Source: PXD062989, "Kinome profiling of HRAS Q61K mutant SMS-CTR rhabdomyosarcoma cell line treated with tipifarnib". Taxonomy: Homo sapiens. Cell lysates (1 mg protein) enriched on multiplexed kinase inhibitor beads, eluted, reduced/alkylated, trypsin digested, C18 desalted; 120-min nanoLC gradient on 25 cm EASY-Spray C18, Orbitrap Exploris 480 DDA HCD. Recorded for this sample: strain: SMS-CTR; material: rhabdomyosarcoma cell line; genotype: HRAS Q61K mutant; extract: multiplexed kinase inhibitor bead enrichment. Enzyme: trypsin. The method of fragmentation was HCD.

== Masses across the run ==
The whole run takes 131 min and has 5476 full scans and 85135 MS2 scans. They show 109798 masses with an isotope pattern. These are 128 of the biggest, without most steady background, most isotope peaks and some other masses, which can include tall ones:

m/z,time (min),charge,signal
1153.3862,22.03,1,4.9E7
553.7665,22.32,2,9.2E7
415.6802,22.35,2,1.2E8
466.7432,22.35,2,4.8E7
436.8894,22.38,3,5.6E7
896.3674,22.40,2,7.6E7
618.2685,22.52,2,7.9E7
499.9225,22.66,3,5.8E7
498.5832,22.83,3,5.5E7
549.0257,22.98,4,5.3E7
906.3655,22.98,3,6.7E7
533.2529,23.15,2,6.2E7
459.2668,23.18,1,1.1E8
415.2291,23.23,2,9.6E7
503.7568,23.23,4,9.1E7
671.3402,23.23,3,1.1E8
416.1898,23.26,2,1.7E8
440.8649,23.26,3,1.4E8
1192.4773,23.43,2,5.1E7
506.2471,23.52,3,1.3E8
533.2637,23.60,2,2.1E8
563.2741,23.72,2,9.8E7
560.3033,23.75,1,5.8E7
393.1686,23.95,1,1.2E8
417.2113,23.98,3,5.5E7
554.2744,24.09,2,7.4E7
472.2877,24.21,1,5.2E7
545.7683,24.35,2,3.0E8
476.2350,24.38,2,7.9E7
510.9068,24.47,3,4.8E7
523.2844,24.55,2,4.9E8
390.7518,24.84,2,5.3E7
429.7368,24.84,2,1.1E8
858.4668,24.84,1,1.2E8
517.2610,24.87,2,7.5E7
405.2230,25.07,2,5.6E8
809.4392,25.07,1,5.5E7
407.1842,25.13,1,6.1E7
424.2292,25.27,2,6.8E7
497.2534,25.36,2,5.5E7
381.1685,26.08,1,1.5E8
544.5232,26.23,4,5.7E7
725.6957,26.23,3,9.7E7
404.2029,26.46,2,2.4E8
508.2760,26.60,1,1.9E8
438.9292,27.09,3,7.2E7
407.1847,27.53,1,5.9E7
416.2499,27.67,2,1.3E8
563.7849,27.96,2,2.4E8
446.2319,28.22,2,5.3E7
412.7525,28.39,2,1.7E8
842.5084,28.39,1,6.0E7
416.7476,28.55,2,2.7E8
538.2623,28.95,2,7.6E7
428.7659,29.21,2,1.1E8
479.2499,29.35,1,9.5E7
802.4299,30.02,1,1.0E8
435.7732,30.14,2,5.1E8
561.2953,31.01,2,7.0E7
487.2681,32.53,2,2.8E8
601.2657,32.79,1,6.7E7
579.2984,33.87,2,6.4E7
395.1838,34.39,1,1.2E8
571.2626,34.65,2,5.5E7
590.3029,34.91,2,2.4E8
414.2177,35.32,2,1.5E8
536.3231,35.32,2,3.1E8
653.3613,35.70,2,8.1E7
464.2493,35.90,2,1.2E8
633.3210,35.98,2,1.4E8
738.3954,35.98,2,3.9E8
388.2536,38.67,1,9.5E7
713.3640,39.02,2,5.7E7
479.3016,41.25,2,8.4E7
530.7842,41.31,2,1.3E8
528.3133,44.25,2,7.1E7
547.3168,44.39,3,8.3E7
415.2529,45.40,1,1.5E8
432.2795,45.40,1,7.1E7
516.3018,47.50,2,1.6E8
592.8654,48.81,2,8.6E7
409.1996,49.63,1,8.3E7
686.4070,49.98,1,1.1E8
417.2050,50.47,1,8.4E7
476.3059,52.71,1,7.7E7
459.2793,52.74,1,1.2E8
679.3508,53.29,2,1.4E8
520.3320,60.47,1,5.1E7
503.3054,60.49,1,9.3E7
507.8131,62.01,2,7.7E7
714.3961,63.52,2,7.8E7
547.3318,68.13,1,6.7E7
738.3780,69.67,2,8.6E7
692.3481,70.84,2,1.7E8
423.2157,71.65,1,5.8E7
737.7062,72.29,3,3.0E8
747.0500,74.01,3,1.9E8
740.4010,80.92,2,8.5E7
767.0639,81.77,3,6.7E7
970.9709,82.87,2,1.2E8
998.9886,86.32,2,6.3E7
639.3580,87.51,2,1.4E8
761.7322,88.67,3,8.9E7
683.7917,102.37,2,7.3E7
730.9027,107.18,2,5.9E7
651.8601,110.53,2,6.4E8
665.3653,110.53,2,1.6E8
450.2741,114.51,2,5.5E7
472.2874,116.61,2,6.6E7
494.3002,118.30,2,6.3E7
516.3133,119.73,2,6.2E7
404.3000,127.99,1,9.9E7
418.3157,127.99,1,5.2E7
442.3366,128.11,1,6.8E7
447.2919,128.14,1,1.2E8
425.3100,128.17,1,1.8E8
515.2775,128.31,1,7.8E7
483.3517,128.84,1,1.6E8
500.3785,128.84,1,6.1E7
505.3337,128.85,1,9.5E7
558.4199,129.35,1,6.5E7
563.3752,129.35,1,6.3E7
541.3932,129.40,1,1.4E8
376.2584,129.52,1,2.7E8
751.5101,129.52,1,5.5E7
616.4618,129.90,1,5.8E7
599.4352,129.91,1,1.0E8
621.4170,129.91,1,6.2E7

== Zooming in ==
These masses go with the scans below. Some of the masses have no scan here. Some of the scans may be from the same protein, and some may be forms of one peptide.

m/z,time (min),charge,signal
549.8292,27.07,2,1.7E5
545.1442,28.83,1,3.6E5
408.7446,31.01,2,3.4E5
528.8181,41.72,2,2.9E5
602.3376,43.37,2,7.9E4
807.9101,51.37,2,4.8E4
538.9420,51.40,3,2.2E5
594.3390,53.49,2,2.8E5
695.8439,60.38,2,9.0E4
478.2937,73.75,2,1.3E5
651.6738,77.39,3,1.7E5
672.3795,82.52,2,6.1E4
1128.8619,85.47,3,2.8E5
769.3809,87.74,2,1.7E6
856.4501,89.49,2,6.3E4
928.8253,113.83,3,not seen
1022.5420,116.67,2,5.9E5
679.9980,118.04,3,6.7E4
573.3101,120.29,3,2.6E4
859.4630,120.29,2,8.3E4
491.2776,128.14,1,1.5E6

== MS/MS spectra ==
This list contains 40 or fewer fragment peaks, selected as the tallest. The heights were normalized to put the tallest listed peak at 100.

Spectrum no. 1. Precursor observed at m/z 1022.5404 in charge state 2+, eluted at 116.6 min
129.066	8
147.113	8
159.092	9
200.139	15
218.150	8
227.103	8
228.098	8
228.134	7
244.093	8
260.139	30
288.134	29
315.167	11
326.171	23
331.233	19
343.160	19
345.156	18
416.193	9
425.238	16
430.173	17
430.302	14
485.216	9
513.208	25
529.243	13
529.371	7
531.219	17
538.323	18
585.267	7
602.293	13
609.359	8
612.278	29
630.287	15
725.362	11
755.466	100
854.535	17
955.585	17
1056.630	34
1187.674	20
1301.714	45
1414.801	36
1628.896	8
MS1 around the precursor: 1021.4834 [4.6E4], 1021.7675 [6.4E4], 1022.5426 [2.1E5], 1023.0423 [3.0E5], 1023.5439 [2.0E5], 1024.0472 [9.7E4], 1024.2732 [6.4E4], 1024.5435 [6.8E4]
Possible sequences:
  TWGADVINMTTVPEVVLAK [0.99]
Source protein: S-methyl-5'-thioadenosine phosphorylase (MTAP, Q13126)
Fragment annotation: y1 +K = 147.113; y2 +A = 218.150; y3 +L = 331.233; y4 +V = 430.302; y5 +V = 529.371; y7 +PE = 755.466; y8 +V = 854.535; y9 +T = 955.585; y10 +T = 1056.630; y11 +M = 1187.674; y12 +N = 1301.714; y13 +I = 1414.801; y15 +DV = 1628.896; b2 +TW = 288.134; b3 +G = 345.156; b4 +A = 416.193; b5 +D = 531.219; b6 +V = 630.287; y2-H2O = 200.139; b5-H2O = 513.208; b6-H2O = 612.278; b7-H2O = 725.362; a2 = 260.139; a6 = 602.293; int(GA) = 129.066; int(PE) = 227.103; int(IN) = 228.134; int(GAD) = 244.093; int(VPE) = 326.171; int(GADV) = 343.160; int(VPEV) = 425.238; int(WGAD) = 430.173; int(PEVVL) = 538.323; int(PEVVLA) = 609.359; imm. W = 159.092

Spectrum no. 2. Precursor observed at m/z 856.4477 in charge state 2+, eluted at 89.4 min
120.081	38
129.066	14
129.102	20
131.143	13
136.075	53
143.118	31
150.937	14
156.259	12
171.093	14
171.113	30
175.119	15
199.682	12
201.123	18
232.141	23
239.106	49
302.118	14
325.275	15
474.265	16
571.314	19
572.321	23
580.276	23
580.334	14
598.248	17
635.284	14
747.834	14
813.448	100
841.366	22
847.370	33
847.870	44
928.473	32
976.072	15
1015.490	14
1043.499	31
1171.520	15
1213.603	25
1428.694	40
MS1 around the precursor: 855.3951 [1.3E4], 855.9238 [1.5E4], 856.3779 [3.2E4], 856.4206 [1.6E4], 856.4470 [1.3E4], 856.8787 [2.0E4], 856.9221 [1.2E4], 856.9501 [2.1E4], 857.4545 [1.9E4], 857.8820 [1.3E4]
Possible sequences:
  GIIGGTGLDDPEILEGR [0.99]
Source protein: S-methyl-5'-thioadenosine phosphorylase (MTAP, Q13126)
Fragment annotation: y1 +R = 175.119; y2 +G = 232.141; y4 +LE = 474.265; y7 +PEI = 813.448; y8 +D = 928.473; y9 +D = 1043.499; y11 +GL = 1213.603; y14 +GGT = 1428.694; b2 +GI = 171.113; a2 = 143.118

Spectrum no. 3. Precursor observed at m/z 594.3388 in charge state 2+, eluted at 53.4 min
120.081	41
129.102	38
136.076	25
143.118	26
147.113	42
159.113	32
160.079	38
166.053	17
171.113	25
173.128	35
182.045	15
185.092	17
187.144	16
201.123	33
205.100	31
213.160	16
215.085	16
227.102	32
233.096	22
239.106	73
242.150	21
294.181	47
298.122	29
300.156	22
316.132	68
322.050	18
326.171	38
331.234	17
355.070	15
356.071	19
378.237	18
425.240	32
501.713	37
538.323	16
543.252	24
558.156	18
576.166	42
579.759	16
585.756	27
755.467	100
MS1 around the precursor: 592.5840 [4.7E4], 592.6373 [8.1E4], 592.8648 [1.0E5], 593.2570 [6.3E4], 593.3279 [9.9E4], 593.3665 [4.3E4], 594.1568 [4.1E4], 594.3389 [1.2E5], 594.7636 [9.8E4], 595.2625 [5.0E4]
Compared with scan 1, the neutral mass is about 856.40 Da lighter. The peaks in common include that scan's y1, y3 and y7.
Possible sequences:
  MTTVPEVVLAK [0.70]
  another sequence or form [0.30]
Source protein: S-methyl-5'-thioadenosine phosphorylase (MTAP, Q13126), if the peptide is right
Fragment annotation: y1 +K = 147.113; y3 +LA = 331.234; y7 = 755.467; y7++ = 378.237; b2 +MT = 233.096; y1-H2O = 129.102; y2-NH3 = 201.123; b2-H2O = 215.085; b3-H2O = 316.132; a2 = 205.100; int(VPE) = 326.171; int(VPEV) = 425.240; int(PEVVL) = 538.323

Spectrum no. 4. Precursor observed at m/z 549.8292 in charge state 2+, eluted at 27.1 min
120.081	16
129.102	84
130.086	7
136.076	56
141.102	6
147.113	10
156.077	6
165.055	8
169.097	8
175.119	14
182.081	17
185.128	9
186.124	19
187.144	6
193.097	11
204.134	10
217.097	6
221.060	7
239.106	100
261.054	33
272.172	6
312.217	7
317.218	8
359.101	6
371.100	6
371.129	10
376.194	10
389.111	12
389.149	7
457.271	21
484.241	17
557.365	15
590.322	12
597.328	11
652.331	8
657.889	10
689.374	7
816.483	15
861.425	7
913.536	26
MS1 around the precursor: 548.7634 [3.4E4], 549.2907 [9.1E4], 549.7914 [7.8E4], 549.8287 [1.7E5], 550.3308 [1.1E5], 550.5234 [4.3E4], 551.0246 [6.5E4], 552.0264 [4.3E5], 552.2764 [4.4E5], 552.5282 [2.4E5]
Possible sequences:
  GKPSDALILGK [0.99]
Source protein: S-methyl-5'-thioadenosine phosphorylase (MTAP, Q13126)
Fragment annotation: y1 +K = 147.113; y2 +G = 204.134; y3 +L = 317.218; y8 = 816.483; y9 +P = 913.536; y9++ = 457.271; b2 +GK = 186.124; y1-H2O = 129.102; y1-NH3 = 130.086; b2-NH3 = 169.097; b7-NH3 = 652.331; int(PSDAL) = 484.241; int(PSDALI) = 597.328

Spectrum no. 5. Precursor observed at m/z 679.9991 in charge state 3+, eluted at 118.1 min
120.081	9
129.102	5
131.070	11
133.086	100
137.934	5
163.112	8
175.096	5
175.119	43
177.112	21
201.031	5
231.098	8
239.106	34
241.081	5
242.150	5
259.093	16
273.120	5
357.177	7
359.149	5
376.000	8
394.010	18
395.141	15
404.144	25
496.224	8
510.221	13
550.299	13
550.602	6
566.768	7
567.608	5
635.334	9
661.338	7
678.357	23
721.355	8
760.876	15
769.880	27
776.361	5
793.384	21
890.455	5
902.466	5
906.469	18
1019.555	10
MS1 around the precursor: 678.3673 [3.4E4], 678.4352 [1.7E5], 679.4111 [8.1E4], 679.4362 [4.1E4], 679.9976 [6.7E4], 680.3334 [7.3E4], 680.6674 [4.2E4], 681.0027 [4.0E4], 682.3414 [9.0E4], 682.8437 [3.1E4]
Possible sequences:
  EEIQPGDIVIIDQFIDR, carrying a calcium ion in place of two protons (+37.947 Da) at an undetermined site [0.90]
Source protein: S-methyl-5'-thioadenosine phosphorylase (MTAP, Q13126)
Fragment annotation: y1 +R = 175.119; y4 +FID = 550.299; y5 +Q = 678.357; y6 +D = 793.384; y7 +I = 906.469; y8 +I = 1019.555; y12++ = 721.355; y13++ +P = 769.880; y15++ +IQ = 890.455; b2 +EE = 259.093; y2-NH3 = 273.120; y6-NH3 = 776.361; y13-H2O++ = 760.876; b2-H2O = 241.081; a2 = 231.098; int(IQ) = 242.150; int(IDQ) = 357.177; imm. F = 120.081

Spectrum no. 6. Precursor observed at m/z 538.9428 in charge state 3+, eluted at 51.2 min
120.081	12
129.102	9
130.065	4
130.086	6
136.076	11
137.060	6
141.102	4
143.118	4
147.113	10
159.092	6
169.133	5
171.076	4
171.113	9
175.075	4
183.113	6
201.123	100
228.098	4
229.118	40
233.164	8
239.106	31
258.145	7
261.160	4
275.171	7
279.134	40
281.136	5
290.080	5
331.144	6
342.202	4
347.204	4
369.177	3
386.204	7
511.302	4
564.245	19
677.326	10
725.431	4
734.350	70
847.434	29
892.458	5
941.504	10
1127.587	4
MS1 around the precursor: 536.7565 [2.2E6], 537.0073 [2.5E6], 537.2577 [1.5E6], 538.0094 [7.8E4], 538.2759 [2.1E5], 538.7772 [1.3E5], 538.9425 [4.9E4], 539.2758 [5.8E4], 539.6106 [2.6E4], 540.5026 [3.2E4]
Possible sequences:
  IGSTEWSETLHNLK [0.90]
Source protein: S-methyl-5'-thioadenosine phosphorylase (MTAP, Q13126)
Fragment annotation: y1 +K = 147.113; y4 +HNL = 511.302; y6 +TL = 725.431; y8 +SE = 941.504; y9 +W = 1127.587; b2 +IG = 171.113; b3 +S = 258.145; y1-H2O = 129.102; y1-NH3 = 130.086; a2 = 143.118; imm. W = 159.092

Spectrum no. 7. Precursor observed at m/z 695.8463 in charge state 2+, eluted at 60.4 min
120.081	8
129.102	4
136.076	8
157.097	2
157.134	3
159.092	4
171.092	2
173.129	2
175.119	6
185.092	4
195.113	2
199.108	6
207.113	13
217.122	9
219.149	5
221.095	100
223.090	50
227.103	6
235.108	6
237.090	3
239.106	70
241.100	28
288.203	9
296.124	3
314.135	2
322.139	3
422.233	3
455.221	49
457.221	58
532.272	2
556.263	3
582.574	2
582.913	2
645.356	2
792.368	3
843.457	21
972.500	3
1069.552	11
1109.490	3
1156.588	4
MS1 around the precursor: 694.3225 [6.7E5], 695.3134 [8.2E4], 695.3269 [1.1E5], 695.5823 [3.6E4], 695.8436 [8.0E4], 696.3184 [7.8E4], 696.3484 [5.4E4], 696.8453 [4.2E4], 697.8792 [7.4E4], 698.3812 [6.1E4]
Possible sequences:
  SFSPEPTLEDIR [0.99]
Source protein: dCTP pyrophosphatase 1 (DCTPP1, Q9H773)
Fragment annotation: y1 +R = 175.119; y2 +I = 288.203; y4 +ED = 532.272; y5 +L = 645.356; y7 +PT = 843.457; y7++ = 422.233; y8 +E = 972.500; y9 +P = 1069.552; y10 +S = 1156.588; b2 +SF = 235.108; b3 +S = 322.139; a2 = 207.113; imm. F = 120.081

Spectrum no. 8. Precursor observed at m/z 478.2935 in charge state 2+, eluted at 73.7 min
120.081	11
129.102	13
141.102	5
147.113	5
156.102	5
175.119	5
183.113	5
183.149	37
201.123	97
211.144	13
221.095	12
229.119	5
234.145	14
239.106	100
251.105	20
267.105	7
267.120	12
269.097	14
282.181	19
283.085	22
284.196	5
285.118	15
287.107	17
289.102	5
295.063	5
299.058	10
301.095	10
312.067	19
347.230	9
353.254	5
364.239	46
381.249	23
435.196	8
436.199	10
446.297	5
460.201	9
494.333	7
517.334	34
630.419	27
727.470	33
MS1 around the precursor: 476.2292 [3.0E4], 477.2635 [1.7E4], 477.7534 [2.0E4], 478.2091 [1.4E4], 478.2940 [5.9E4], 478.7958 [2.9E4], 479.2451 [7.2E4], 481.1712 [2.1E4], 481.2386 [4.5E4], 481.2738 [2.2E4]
Possible sequences:
  DLPLAVLSK [0.99]
Source protein: dCTP pyrophosphatase 1 (DCTPP1, Q9H773)
Fragment annotation: y1 +K = 147.113; y2 +S = 234.145; y3 +L = 347.230; y4 +V = 446.297; y5 +A = 517.334; y6 +L = 630.419; y7 +P = 727.470; y7++ = 364.239; b2 +DL = 229.119; y1-H2O = 129.102; a2 = 201.123; int(PLA) = 282.181; int(LAV) = 284.196; int(PLAV) = 381.249; int(PLAVL) = 494.333

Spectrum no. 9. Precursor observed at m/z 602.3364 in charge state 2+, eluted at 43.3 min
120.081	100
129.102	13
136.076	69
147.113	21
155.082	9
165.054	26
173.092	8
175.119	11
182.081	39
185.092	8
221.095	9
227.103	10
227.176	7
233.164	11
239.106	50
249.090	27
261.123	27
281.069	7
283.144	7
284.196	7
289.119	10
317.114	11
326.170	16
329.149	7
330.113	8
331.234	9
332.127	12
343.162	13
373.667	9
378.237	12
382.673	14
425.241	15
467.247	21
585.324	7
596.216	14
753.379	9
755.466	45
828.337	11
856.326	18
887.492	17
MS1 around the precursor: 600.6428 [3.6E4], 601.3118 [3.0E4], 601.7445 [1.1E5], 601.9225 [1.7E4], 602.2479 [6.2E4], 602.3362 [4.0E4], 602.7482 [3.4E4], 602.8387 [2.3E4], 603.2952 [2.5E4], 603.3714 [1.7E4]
Compared with scan 1, the neutral mass is about 840.41 Da lighter. Shared peaks include that scan's y1, y3 and y7.
Possible sequences:
  M(ox)TTVPEVVLAK [0.70]
  another sequence or form [0.30]
Source protein: S-methyl-5'-thioadenosine phosphorylase (MTAP, Q13126), if the peptide is right
Fragment annotation: y1 +K = 147.113; y3 +LA = 331.234; y7 = 755.466; y7++ = 378.237; b2 +M(ox)T = 249.090; y1-H2O = 129.102; b2-CH4SO = 185.092; b3-H2O = 332.127; a2 = 221.095

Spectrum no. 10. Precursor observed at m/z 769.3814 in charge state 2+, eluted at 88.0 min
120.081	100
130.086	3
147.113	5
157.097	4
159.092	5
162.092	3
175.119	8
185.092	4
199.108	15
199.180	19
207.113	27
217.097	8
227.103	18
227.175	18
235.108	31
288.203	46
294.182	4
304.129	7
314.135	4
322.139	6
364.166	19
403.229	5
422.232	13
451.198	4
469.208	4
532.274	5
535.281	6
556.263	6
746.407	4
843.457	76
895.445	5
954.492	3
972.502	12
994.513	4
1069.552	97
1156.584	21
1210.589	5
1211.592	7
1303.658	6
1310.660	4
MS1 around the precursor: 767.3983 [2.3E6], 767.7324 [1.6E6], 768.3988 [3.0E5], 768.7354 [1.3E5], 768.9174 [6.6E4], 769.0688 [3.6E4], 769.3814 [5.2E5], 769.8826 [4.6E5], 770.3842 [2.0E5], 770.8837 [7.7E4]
Compared with scan 7, the neutral mass is about 147.07 Da heavier. Shared peaks include that scan's y1, y2, y4, y7, y7++, y8, y9 and y10. Shifted by that mass: scan 7's b3 to 469.208 (b4 here).
Possible sequences:
  FSFSPEPTLEDIR [0.99]
Source protein: dCTP pyrophosphatase 1 (DCTPP1, Q9H773)
Fragment annotation: y1 +R = 175.119; y2 +I = 288.203; y3 +D = 403.229; y4 +E = 532.274; y6 +TL = 746.407; y7 +P = 843.457; y7++ = 422.232; y8 +E = 972.502; y9 +P = 1069.552; y9++ = 535.281; y10 +S = 1156.584; y11 +F = 1303.658; b2 +FS = 235.108; b4 +FS = 469.208; y8-H2O = 954.492; b2-H2O = 217.097; b3-H2O = 364.166; b4-H2O = 451.198; a2 = 207.113; int(SP-CO) = 157.097; int(SP) = 185.092; int(PT) = 199.108; int(PE) = 227.103; int(SFS-H2O) = 304.129; int(SPE) = 314.135; int(SFS) = 322.139; int(PTLED) = 556.263; imm. F = 120.081

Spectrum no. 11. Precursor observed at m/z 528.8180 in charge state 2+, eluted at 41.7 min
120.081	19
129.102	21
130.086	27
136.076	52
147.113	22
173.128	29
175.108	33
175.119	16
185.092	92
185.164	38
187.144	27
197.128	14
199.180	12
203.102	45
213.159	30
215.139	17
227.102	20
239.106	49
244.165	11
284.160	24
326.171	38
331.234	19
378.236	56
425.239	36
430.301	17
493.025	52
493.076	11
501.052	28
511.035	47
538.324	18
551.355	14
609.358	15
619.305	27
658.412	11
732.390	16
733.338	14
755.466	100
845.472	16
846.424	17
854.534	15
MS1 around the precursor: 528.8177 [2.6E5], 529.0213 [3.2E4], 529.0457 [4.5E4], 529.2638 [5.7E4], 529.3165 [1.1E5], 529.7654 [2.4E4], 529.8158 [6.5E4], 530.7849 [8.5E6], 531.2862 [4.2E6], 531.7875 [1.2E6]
Against scan 1, this peptide measures about 987.44 Da lighter. The peaks in common include scan 1's y1, y3, y4, y7 and y8.
Possible sequences:
  TTVPEVVLAK [0.99]
Source protein: S-methyl-5'-thioadenosine phosphorylase (MTAP, Q13126)
Fragment annotation: y1 +K = 147.113; y3 +LA = 331.234; y4 +V = 430.301; y6 +EV = 658.412; y7 +P = 755.466; y7++ = 378.236; y8 +V = 854.534; b2 +TT = 203.102; y1-H2O = 129.102; y1-NH3 = 130.086; b2-H2O = 185.092; b3-H2O = 284.160; a2 = 175.108; int(VPE) = 326.171; int(VPEV) = 425.239; int(PEVVL) = 538.324; int(PEVVLA) = 609.358

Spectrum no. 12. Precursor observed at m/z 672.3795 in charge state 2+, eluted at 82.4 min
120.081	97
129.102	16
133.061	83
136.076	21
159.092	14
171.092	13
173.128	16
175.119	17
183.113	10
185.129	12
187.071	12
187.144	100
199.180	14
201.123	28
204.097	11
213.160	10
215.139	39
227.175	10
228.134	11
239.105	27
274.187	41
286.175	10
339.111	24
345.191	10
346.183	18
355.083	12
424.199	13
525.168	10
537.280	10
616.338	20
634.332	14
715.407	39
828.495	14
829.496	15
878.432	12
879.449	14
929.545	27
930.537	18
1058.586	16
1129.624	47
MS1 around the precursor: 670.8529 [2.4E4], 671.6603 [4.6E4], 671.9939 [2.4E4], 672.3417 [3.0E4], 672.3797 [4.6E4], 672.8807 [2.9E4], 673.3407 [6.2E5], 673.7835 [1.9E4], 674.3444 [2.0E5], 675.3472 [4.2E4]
Possible sequences:
  TLAETLVNLDVR [0.99]
Source protein: Serine/threonine-protein phosphatase 6 regulatory ankyrin repeat subunit C (ANKRD52, Q8NB46)
Fragment annotation: y1 +R = 175.119; y2 +V = 274.187; y5 +NLD = 616.338; y6 +V = 715.407; y7 +L = 828.495; y8 +T = 929.545; y9 +E = 1058.586; y10 +A = 1129.624; b2 +TL = 215.139; b3 +A = 286.175; a2 = 187.144

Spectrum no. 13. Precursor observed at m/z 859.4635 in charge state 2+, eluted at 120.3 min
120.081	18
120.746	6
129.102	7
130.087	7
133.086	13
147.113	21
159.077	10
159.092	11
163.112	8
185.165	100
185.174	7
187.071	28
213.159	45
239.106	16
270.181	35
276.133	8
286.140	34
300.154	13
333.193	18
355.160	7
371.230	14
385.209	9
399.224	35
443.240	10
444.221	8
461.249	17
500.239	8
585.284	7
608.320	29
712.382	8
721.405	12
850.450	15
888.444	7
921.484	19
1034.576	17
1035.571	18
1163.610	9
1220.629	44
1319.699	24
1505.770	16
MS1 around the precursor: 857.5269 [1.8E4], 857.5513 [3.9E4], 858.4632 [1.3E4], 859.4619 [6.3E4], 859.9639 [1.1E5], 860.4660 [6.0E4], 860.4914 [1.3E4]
Possible sequences:
  LVGEVGELAELFQWK [0.99]
Source protein: dCTP pyrophosphatase 1 (DCTPP1, Q9H773)
Fragment annotation: y1 +K = 147.113; y2 +W = 333.193; y3 +Q = 461.249; y4 +F = 608.320; y5 +L = 721.405; y6 +E = 850.450; y7 +A = 921.484; y8 +L = 1034.576; y9 +E = 1163.610; y10 +G = 1220.629; y11 +V = 1319.699; y13 +GE = 1505.770; b2 +LV = 213.159; b3 +G = 270.181; b4 +E = 399.224; y1-H2O = 129.102; y1-NH3 = 130.087; y3-H2O = 443.240; y3-NH3 = 444.221; a2 = 185.165; a4 = 371.230; int(GE-CO) = 159.077; int(GE) = 187.071; int(FQ) = 276.133; int(VGE) = 286.140; int(GEL) = 300.154; int(VGEV) = 385.209; imm. F = 120.081; imm. W = 159.092; y8 isotope = 1035.571

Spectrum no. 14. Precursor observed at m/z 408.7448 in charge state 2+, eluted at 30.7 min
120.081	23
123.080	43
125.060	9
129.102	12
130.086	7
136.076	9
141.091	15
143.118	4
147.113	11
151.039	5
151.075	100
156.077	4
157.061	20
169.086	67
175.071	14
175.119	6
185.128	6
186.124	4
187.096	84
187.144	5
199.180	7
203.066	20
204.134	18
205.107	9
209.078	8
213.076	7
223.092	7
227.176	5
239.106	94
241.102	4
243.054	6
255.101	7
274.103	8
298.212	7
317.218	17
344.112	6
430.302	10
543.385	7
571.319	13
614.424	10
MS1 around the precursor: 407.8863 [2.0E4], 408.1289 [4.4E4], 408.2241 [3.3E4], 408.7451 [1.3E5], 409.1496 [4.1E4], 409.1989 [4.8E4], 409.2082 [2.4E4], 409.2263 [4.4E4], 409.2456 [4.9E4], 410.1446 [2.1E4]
Compared with scan 4, the neutral mass is about 282.17 Da lighter. The peaks in common include that scan's y1, y2 and y3.
Possible sequences:
  SDALILGK [0.99]
Source protein: S-methyl-5'-thioadenosine phosphorylase (MTAP, Q13126)
Fragment annotation: y1 +K = 147.113; y2 +G = 204.134; y3 +L = 317.218; y4 +I = 430.302; y5 +L = 543.385; y6 +A = 614.424; b2 +SD = 203.066; b3 +A = 274.103; y1-H2O = 129.102; y1-NH3 = 130.086; y2-H2O = 186.124; a2 = 175.071

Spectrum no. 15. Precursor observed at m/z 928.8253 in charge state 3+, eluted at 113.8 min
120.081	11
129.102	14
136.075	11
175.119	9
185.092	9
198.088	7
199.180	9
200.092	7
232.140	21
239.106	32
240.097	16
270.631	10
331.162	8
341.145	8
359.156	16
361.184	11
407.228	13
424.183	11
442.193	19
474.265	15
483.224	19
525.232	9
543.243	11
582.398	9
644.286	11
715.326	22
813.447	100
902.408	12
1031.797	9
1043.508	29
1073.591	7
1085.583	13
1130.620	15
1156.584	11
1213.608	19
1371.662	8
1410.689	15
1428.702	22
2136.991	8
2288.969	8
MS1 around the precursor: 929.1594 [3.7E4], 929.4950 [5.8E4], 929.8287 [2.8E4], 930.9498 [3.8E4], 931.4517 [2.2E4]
Against scan 2, this peptide measures about 1072.57 Da heavier. Recurring here: scan 2's y1, y2, y4, y7, y9, y11 and y14.
Possible sequences:
  (ac)-ASGTTTTAVKIGIIGGTGLDDPEILEGR [0.90]
Source protein: S-methyl-5'-thioadenosine phosphorylase (MTAP, Q13126)
Fragment annotation: y1 +R = 175.119; y2 +G = 232.140; y3 +E = 361.184; y4 +L = 474.265; y7 +PEI = 813.447; y7++ = 407.228; y9 +DD = 1043.508; y10 +L = 1156.584; y11 +G = 1213.608; y13 +GT = 1371.662; y14 +G = 1428.702; b4 = 359.156; b11 = 1073.591; b12 +G = 1130.620; y14-H2O = 1410.689; b3-H2O = 240.097; b4-H2O = 341.145; b5-H2O = 442.193; b6-H2O = 543.243; b7-H2O = 644.286; b8-H2O = 715.326; a4 = 331.162

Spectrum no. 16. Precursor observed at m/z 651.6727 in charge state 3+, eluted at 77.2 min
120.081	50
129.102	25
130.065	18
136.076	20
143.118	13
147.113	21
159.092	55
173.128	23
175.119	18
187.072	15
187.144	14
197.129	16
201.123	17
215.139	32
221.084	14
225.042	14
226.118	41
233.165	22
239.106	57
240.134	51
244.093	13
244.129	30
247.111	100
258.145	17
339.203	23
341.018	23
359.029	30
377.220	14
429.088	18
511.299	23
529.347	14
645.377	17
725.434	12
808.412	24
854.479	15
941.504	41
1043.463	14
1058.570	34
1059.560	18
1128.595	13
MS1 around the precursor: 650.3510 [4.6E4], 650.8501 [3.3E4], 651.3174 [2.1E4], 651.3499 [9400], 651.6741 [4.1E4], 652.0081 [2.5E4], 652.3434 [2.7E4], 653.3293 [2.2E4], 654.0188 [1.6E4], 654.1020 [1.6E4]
Against scan 6, the neutral mass is about 338.19 Da heavier. The peaks in common include scan 6's y1, y4, y6 and y8.
Possible sequences:
  IPQIGSTEWSETLHNLK [0.90]
Source protein: S-methyl-5'-thioadenosine phosphorylase (MTAP, Q13126)
Fragment annotation: y1 +K = 147.113; y4 +HNL = 511.299; y6 +TL = 725.434; y7 +E = 854.479; y8 +S = 941.504; b3 +IPQ = 339.203; y1-H2O = 129.102; int(IGS-H2O) = 240.134; int(IGS) = 258.145; imm. W = 159.092

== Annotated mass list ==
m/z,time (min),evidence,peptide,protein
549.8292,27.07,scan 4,GKPSDALILGK,MTAP
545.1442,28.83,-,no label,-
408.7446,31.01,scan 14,SDALILGK,MTAP
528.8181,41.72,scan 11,TTVPEVVLAK,MTAP
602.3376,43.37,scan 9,M(ox)TTVPEVVLAK (uncertain),"MTAP, if the peptide is right"
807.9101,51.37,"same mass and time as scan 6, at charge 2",IGSTEWSETLHNLK,MTAP
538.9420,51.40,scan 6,IGSTEWSETLHNLK,MTAP
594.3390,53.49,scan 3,MTTVPEVVLAK (uncertain),"MTAP, if the peptide is right"
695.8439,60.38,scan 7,SFSPEPTLEDIR,DCTPP1
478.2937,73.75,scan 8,DLPLAVLSK,DCTPP1
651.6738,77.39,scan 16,IPQIGSTEWSETLHNLK,MTAP
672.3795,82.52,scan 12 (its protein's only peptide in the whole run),TLAETLVNLDVR,ANKRD52 (rests on one peptide)
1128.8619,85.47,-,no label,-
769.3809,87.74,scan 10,FSFSPEPTLEDIR,DCTPP1
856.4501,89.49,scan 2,GIIGGTGLDDPEILEGR,MTAP
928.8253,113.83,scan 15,(ac)-ASGTTTTAVKIGIIGGTGLDDPEILEGR,MTAP
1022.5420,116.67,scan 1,TWGADVINMTTVPEVVLAK,MTAP
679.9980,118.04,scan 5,EEIQPGDIVIIDQFIDR with a calcium ion in place of two protons (+37.947 Da) (unlocalised),MTAP
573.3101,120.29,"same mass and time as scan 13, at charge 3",LVGEVGELAELFQWK,DCTPP1
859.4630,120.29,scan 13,LVGEVGELAELFQWK,DCTPP1
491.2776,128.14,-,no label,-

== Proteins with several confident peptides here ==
- Scans 1, 2, 4, 5, 6, 11, 14, 15 and 16: 9 peptides of S-methyl-5'-thioadenosine phosphorylase (MTAP, Q13126). These scans cover residues 2-29, 39-49, 100-116, 188-206 and 255-271 of its 283 residues. Scans 3 and 9 may belong here too.
- Scans 7, 8, 10 and 13: 4 peptides of dCTP pyrophosphatase 1 (DCTPP1, Q9H773). These scans cover residues 23-35, 60-74 and 113-121 of its 170 residues.